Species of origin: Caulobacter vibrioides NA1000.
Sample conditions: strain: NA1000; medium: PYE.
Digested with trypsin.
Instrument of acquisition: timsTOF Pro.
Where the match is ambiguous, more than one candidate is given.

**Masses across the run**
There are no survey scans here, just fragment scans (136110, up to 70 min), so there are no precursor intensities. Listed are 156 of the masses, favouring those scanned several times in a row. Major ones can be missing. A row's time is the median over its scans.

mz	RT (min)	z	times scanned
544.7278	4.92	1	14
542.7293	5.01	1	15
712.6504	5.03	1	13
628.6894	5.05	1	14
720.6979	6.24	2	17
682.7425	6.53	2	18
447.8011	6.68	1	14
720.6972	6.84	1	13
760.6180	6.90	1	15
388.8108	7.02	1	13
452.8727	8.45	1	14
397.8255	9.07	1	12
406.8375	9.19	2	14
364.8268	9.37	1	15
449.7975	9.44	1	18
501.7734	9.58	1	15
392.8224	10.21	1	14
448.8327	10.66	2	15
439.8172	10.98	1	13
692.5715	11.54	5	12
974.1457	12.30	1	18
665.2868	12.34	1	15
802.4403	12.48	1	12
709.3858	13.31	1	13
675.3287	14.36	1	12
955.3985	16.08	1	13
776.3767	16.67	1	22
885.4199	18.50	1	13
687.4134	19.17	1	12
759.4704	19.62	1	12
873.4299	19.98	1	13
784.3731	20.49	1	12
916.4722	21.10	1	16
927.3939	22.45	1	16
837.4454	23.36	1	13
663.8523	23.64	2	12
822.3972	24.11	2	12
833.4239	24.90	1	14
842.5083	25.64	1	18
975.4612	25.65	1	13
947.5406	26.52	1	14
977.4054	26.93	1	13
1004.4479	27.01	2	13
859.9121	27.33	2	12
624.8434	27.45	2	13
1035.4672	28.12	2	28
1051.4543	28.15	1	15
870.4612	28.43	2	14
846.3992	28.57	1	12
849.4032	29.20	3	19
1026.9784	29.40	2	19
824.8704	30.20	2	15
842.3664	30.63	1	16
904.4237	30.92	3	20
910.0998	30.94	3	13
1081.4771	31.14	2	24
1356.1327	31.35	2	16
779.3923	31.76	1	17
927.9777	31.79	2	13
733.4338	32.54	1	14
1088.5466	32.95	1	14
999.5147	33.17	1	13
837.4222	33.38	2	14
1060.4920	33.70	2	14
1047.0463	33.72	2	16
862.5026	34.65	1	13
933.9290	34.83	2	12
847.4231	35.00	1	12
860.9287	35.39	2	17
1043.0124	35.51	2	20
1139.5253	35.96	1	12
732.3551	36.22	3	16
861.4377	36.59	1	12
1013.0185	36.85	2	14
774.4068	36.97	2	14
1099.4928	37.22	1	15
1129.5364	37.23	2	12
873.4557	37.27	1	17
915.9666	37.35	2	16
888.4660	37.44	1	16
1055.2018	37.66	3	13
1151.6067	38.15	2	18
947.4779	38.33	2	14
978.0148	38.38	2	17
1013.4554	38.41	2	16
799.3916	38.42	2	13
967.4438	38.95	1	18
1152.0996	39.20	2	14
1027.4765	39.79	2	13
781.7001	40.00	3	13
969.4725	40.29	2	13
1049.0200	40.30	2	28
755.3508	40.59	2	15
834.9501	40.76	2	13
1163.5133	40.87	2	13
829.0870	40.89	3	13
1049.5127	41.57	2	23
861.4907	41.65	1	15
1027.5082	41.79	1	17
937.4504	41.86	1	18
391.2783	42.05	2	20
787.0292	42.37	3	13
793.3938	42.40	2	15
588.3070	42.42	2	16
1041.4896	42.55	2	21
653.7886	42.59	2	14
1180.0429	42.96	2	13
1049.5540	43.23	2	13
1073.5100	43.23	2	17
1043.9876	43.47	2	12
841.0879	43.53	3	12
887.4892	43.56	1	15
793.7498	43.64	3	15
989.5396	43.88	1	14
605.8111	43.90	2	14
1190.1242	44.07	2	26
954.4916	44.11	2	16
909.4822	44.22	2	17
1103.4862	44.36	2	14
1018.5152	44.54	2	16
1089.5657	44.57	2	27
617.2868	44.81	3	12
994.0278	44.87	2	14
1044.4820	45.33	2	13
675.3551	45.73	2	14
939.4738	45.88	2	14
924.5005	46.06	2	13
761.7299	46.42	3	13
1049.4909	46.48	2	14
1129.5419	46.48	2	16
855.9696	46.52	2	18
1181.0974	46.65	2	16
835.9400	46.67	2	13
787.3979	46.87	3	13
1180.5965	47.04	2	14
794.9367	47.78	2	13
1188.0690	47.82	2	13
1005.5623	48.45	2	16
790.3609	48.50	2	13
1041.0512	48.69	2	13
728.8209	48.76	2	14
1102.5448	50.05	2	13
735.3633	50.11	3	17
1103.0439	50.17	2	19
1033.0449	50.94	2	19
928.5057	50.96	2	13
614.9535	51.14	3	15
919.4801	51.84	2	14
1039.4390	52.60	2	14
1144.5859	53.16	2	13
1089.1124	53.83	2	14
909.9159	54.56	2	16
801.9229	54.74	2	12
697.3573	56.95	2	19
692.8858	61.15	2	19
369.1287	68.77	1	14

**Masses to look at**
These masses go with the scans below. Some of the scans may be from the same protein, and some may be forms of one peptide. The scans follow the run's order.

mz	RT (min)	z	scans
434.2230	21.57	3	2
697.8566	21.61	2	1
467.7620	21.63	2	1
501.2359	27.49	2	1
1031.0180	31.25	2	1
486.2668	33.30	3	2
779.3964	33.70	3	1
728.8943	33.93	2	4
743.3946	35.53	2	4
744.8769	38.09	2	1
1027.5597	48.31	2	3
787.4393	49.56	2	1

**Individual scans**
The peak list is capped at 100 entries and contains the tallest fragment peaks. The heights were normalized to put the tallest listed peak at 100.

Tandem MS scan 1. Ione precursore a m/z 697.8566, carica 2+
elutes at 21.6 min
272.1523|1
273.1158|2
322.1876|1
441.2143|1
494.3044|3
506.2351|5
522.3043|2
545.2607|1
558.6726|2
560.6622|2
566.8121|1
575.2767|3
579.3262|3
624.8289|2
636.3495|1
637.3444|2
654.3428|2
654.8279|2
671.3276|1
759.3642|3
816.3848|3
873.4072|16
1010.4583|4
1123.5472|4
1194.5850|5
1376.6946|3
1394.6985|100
Match: SLALHGGPSGVRDE
Est. probability: 0.99
Protein: Death on curing toxin protein doc (doc, A0A0H3CDD2)
Identified fragments:
322.1876,int(ALH)
522.3043,b5
566.8121,b12²⁺
575.2767,y5
579.3262,b6
636.3495,b7
654.3428,y13²⁺
759.3642,y7
816.3848,y8
873.4072,y9
1010.4583,y10
1123.5472,y11
1194.5850,y12
1394.6985,prec

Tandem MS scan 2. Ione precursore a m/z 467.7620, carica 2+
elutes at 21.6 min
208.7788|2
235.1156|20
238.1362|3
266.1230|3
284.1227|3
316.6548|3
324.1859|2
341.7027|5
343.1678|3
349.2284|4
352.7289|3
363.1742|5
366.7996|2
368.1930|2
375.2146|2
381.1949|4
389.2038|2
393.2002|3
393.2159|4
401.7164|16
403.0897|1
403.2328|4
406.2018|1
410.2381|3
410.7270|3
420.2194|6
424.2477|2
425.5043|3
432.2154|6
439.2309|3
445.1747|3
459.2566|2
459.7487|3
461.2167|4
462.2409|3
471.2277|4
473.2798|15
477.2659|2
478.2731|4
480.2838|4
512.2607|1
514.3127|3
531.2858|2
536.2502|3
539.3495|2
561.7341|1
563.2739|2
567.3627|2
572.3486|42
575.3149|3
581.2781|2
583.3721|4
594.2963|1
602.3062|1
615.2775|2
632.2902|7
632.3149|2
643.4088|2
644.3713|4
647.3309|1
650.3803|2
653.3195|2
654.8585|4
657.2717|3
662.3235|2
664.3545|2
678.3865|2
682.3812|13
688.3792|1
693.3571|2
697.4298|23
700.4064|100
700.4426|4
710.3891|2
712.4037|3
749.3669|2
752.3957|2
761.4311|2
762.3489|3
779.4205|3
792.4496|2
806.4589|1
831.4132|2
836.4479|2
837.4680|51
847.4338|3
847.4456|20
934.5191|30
Match: PHQVLNAR
Est. probability: 0.90
Protein: Protein translocase subunit SecA (secA, B8H392)
Identified fragments:
235.1156,b2
266.1230,int(HQ)
343.1678,y3-NH3
363.1742,b3
410.7270,y7-NH3²⁺
462.2409,b4
473.2798,y4
478.2731,int(HQVL)
572.3486,y5
700.4064,y6
837.4680,y7
934.5191,prec

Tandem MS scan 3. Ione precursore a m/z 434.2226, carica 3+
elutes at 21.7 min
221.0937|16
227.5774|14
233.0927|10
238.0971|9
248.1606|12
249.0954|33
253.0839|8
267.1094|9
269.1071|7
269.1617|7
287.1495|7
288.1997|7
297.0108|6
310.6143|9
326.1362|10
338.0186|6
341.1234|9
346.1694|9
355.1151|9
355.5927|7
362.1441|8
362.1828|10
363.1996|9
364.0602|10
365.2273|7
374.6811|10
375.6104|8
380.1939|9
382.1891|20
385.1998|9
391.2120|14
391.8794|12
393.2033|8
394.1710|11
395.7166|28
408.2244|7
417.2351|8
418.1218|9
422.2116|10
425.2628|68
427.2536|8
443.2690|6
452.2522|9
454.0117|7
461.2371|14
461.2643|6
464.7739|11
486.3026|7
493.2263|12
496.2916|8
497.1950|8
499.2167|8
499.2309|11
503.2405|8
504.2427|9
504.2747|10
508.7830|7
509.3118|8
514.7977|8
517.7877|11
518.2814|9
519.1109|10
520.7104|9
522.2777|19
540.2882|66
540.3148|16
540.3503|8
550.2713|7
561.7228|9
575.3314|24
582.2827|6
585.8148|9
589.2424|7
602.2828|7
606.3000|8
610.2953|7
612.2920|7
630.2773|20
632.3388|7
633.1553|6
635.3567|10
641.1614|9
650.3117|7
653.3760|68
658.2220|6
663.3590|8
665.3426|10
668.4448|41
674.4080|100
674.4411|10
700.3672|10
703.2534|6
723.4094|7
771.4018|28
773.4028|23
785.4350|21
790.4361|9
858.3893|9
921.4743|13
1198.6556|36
Match: EHLMHLDHLR
Est. probability: 0.99
Protein: Protein translocase subunit SecA (secA, B8H392)
Identified fragments:
249.0954,b2-H2O
267.1094,b2
288.1997,y2
362.1828,b3-H2O
380.1939,b3
382.1891,int(HLM)
391.2120,y9³⁺
395.7166,y6²⁺
425.2628,y3
461.2371,y7²⁺
493.2263,b4-H2O
503.2405,int(HLDH)
508.7830,y8-H2O²⁺
517.7877,y8²⁺
522.2777,y4-H2O
540.2882,y4
630.2773,b5-H2O
635.3567,y5-H2O
653.3760,y5
773.4028,y6-NH3
790.4361,y6
858.3893,b7-H2O
921.4743,y7

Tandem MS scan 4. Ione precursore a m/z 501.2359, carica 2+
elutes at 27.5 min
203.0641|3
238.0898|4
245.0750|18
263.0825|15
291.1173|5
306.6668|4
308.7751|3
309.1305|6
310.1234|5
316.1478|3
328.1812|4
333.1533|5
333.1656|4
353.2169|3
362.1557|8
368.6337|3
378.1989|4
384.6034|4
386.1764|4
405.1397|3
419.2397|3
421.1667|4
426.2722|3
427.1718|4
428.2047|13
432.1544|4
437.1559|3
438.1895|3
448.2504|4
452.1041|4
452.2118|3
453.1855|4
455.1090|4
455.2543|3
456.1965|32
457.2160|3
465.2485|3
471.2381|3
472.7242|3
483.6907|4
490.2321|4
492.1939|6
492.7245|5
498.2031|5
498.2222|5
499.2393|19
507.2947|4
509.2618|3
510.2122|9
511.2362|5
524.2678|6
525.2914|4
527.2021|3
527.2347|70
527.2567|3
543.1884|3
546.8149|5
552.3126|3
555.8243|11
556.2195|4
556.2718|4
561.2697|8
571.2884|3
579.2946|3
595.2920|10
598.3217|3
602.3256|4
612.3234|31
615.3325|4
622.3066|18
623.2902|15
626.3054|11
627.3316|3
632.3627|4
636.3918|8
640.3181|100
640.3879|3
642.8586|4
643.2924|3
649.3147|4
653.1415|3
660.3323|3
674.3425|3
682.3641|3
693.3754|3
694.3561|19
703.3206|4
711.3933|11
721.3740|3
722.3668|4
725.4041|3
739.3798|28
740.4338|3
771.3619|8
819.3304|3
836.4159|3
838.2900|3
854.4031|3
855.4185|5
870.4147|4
Match: GHNFAIVDE
Est. probability: 0.99
Protein: Protein translocase subunit SecA (secA, B8H392)
Identified fragments:
245.0750,y2-H2O
263.0825,y2
291.1173,b3-H2O
309.1305,b3
333.1533,int(NFA)
362.1557,y3
428.2047,a4
438.1895,b4-H2O
456.1965,b4
472.7242,y8²⁺
492.7245,prec-NH3²⁺
499.2393,a5
510.2122,b5-NH3
527.2347,b5
612.3234,a6
622.3066,b6-H2O
623.2902,b6-NH3
640.3181,b6
711.3933,a7
721.3740,b7-H2O
722.3668,b7-NH3
739.3798,b7
836.4159,b8-H2O
854.4031,b8

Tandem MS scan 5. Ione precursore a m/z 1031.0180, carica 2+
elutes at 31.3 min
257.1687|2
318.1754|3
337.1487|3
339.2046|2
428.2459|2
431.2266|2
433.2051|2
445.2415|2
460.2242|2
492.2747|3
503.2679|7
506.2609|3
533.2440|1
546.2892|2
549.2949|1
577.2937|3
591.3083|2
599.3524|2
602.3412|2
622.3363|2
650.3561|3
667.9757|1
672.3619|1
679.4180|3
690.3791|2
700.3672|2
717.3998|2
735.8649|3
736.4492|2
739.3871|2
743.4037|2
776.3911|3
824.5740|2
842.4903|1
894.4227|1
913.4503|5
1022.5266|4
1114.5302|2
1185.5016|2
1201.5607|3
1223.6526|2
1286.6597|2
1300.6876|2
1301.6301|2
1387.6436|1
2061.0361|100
Match: LAATYAVAVSSNHPFVDGNK
Est. probability: 0.90
Protein: Death on curing toxin protein doc (doc, A0A0H3CDD2)
Identified fragments:
318.1754,y3
339.2046,b4-H2O
433.2051,y4
591.3083,b6
672.3619,b7-H2O
690.3791,b7
735.8649,y14²⁺
743.4037,b8-H2O
776.3911,y7
842.4903,b9-H2O
894.4227,y17-H2O²⁺
913.4503,y8
1022.5266,prec-NH3²⁺
1114.5302,y10
1201.5607,y11
2061.0361,prec

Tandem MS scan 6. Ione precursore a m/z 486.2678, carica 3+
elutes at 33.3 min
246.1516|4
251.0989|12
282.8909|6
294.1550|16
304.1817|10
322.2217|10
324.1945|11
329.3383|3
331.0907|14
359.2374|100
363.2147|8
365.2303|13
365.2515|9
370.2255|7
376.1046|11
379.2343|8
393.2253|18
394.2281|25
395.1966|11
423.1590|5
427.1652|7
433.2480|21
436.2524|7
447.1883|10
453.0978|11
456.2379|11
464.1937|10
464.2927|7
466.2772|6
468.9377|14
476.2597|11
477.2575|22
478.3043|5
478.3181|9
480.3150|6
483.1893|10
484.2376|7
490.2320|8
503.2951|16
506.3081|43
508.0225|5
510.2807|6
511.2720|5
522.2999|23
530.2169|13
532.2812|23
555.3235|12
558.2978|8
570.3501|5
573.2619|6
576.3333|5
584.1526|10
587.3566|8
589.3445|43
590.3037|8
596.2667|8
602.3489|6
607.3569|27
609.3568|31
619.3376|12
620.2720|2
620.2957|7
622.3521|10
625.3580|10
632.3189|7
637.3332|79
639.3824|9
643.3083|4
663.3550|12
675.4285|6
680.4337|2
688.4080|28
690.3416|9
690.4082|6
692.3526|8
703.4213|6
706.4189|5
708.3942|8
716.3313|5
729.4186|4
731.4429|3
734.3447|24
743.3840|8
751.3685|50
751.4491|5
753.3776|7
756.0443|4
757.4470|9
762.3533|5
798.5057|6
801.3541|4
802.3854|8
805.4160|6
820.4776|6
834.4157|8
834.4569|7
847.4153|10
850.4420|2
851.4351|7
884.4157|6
Match: GVHVITVNDYLAR
Est. probability: 0.99
Protein: Protein translocase subunit SecA (secA, B8H392)
Identified fragments:
246.1516,y2
294.1550,b3
304.1817,b6²⁺
359.2374,y3
365.2303,a4
393.2253,b4
506.3081,b5
522.2999,y4
589.3445,b6-H2O
607.3569,b6
620.2957,y5-NH3
637.3332,y5
688.4080,b7-H2O
706.4189,b7
734.3447,y6-NH3
751.3685,y6
820.4776,b8
850.4420,y7

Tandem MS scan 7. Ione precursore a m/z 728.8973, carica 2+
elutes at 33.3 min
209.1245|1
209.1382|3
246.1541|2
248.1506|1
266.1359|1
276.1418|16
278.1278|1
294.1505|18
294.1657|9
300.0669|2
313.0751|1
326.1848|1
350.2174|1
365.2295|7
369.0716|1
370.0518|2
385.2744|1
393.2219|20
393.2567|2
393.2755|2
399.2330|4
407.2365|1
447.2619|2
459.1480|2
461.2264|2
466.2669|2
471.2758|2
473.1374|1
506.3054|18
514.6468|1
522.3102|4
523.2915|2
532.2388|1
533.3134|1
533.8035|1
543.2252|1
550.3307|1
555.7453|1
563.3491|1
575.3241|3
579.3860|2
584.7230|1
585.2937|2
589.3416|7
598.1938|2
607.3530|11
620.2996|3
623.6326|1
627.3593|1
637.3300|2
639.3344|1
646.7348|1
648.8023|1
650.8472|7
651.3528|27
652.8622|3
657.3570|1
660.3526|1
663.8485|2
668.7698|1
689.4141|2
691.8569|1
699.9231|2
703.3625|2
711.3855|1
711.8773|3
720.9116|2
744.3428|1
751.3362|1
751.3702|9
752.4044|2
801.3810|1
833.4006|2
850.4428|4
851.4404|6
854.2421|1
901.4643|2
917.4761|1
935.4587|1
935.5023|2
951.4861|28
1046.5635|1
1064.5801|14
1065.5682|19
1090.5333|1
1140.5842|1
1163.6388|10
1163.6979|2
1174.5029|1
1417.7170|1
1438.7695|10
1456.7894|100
Same neutral mass as scan 6, in a different charge state and at about the same time. Recurring here: that scan's b4, b5, b6, y2, y4, y5, y6 and y7.
Match: GVHVITVNDYLAR
Est. probability: 0.99
Protein: Protein translocase subunit SecA (secA, B8H392)
Identified fragments:
246.1541,y2
276.1418,b3-H2O
294.1505,b3
350.2174,int(HVI)
365.2295,a4
393.2219,b4
506.3054,b5
522.3102,y4
589.3416,b6-H2O
607.3530,b6
620.2996,y5-NH3
637.3300,y5
650.8472,y11²⁺
751.3702,y6
833.4006,y7-NH3
850.4428,y7
917.4761,b9-H2O
935.5023,b9
951.4861,y8
1046.5635,y9-H2O
1064.5801,y9
1163.6388,y10
1456.7894,prec

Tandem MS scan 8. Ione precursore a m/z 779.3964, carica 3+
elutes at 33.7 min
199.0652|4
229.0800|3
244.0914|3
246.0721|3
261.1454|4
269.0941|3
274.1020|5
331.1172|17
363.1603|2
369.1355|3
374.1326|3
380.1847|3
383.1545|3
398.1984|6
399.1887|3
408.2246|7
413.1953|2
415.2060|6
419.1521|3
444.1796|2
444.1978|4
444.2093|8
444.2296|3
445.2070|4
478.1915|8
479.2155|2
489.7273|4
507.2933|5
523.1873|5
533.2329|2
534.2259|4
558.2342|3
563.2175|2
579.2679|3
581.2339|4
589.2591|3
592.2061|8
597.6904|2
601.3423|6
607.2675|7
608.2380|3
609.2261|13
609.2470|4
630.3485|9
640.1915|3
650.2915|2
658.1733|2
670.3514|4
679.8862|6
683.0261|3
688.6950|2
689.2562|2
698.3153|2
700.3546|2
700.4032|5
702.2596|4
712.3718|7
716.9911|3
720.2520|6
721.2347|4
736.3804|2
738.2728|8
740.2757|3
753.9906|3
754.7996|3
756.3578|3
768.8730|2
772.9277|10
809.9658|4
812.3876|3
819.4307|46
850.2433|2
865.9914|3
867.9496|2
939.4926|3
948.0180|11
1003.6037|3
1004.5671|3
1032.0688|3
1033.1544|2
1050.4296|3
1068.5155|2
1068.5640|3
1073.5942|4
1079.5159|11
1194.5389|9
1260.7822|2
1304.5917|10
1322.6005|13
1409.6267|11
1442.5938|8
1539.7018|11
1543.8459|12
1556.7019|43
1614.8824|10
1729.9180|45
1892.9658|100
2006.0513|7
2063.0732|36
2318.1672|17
Match: DSAGLYDAANVSVVHHVNQALR
Est. probability: 0.99
Protein: Protein translocase subunit SecA (secA, B8H392)
Identified fragments:
274.1020,b3
444.2093,b5
589.2591,b6-H2O
601.3423,y5
607.2675,b6
630.3485,y11²⁺
679.8862,y12²⁺
700.4032,y6
1073.5942,y9
1543.8459,y14
1614.8824,y15
1729.9180,y16
1892.9658,y17
2006.0513,y18
2063.0732,y19

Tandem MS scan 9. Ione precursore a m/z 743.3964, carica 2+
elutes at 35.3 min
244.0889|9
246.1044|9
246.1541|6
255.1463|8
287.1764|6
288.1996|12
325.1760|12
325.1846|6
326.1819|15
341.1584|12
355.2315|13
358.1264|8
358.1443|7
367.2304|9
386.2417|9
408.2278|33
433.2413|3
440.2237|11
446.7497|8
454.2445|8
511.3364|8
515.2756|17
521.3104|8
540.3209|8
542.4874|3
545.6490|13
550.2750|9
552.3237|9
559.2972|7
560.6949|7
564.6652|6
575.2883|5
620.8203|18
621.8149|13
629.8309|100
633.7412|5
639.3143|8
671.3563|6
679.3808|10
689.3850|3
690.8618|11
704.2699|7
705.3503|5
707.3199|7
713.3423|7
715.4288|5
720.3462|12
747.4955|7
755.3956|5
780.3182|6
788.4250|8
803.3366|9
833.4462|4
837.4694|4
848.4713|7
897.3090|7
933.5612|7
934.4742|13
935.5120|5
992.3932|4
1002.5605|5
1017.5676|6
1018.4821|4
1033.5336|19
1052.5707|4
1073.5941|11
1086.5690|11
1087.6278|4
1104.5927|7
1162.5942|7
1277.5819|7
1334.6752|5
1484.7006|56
Match: AGVPGAVTIATNMAGR
Est. probability: 0.99
Protein: Protein translocase subunit SecA (secA, B8H392)
Identified fragments:
325.1846,b4
552.3237,b7
620.8203,y13-H2O²⁺
629.8309,y13²⁺
720.3462,y7
833.4462,y8
837.4694,b10
934.4742,y9
1033.5336,y10
1052.5707,b12
1086.5690,y11-H2O
1104.5927,y11

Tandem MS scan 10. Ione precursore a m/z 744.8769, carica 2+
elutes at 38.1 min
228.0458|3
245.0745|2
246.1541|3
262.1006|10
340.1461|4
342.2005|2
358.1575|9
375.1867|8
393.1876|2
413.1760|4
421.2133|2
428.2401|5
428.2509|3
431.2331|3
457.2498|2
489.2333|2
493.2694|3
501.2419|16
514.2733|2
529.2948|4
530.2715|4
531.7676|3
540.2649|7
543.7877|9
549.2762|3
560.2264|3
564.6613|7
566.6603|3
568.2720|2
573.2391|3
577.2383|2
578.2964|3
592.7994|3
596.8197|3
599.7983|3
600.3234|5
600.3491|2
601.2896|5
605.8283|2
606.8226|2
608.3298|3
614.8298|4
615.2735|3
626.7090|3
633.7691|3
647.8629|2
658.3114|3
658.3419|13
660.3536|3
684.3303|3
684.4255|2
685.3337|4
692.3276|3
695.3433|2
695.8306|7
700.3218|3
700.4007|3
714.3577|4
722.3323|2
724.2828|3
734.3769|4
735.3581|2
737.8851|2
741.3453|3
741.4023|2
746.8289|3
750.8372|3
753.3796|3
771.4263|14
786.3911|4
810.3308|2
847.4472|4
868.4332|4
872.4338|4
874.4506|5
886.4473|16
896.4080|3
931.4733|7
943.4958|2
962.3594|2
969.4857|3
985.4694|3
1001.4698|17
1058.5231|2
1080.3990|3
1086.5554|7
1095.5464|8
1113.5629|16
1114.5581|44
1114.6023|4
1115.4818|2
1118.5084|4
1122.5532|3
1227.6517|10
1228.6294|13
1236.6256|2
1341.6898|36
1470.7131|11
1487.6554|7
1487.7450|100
Match: LEKGETLDDILNE
Est. probability: 0.99
Protein: Protein translocase subunit SecA (secA, B8H392)
Identified fragments:
245.0745,y2-NH3
262.1006,y2
342.2005,int(DIL)
358.1575,y3-NH3
375.1867,y3
428.2509,b4
501.2419,b9²⁺
540.2649,b5-NH3
549.2762,b10-NH3²⁺
658.3419,b6
700.3218,y6-H2O
771.4263,b7
868.4332,b8-H2O
886.4473,b8
1001.4698,b9
1114.5581,b10
1118.5084,y10
1227.6517,b11
1228.6294,y11-H2O
1341.6898,b12

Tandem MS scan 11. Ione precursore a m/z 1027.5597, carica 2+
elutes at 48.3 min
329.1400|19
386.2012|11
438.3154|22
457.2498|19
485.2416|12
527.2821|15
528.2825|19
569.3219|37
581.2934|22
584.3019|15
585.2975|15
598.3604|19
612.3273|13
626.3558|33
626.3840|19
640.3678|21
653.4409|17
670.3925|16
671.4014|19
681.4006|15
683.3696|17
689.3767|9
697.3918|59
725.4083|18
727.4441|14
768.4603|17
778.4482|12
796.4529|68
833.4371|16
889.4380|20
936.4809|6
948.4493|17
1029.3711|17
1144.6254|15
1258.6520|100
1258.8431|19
Match: AVIVADAGVPGAVTIATNMAGR
Est. probability: 0.60
Protein: Protein translocase subunit SecA (secA, B8H392), if the peptide is right
Identified fragments:
569.3219,b6
640.3678,b7
697.3918,b8
768.4603,a9
778.4482,b9-H2O
796.4529,b9
833.4371,y8
1258.6520,y13

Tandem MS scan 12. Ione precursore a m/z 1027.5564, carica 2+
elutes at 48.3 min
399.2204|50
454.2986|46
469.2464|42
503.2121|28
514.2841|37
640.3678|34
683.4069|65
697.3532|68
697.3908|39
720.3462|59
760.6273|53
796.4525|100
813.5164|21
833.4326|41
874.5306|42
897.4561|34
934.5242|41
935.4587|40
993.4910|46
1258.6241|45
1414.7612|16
Match: AVIVADAGVPGAVTIATNMAGR
Est. probability: 0.90
Protein: Protein translocase subunit SecA (secA, B8H392)
Identified fragments:
454.2986,b5
640.3678,b7
697.3908,b8
720.3462,y7
796.4525,b9
833.4326,y8
1414.7612,y15

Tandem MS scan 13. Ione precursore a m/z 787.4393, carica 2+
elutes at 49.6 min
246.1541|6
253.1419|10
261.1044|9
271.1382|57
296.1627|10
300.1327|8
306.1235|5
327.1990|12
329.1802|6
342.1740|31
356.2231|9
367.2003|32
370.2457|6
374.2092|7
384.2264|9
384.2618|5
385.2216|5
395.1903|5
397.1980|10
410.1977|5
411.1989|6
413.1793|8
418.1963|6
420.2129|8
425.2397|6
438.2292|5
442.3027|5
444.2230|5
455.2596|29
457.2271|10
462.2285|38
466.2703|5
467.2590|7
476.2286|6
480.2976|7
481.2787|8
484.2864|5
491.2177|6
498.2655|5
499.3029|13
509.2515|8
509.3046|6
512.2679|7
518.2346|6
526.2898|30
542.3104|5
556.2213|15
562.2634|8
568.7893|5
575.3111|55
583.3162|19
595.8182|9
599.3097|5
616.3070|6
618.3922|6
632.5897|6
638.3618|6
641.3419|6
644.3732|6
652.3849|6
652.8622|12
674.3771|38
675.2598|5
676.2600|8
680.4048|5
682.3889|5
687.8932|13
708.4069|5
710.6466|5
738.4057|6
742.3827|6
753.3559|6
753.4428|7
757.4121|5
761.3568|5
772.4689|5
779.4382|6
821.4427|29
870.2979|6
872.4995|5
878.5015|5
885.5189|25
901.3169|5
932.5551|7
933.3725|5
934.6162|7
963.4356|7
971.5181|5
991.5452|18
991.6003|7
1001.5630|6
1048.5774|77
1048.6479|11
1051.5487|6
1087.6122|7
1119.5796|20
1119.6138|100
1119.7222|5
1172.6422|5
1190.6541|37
Match: AQALAAGGLFVLGTER
Est. probability: 0.99
Protein: Protein translocase subunit SecA (secA, B8H392)
Identified fragments:
271.1382,b3
327.1990,int(ALAA)
367.2003,b4-NH3
384.2264,b4
438.2292,b5-NH3
444.2230,y4-H2O
455.2596,b5
462.2285,y4
526.2898,b6
575.3111,y5
583.3162,b7
595.8182,y12²⁺
652.3849,y13²⁺
674.3771,y6
687.8932,y14²⁺
821.4427,y7
991.5452,y9
1048.5774,y10
1119.6138,y11
1172.6422,y12-H2O
1190.6541,y12

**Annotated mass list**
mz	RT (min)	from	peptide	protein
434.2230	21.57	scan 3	EHLMHLDHLR	secA
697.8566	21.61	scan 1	SLALHGGPSGVRDE	doc
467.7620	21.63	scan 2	PHQVLNAR	secA
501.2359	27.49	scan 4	GHNFAIVDE	secA
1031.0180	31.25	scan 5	LAATYAVAVSSNHPFVDGNK	doc
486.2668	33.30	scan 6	GVHVITVNDYLAR	secA
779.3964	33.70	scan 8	DSAGLYDAANVSVVHHVNQALR	secA
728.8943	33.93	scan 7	GVHVITVNDYLAR	secA
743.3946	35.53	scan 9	AGVPGAVTIATNMAGR	secA
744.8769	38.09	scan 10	LEKGETLDDILNE	secA
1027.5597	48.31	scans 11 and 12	AVIVADAGVPGAVTIATNMAGR	secA
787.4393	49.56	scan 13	AQALAAGGLFVLGTER	secA

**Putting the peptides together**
- Scans 1 and 5: 2 peptides of Death on curing toxin protein doc (doc, A0A0H3CDD2). These scans cover residues 22-35 and 60-79 of its 130 residues.
- Scans 2, 3, 4, 6, 7, 8, 9, 10, 12 and 13: 9 peptides of Protein translocase subunit SecA (secA, B8H392). These scans cover residues 53-65, 124-136, 201-209, 284-305, 475-482, 488-509, 558-573 and 788-797 of its 923 residues. Scan 11 may belong here too.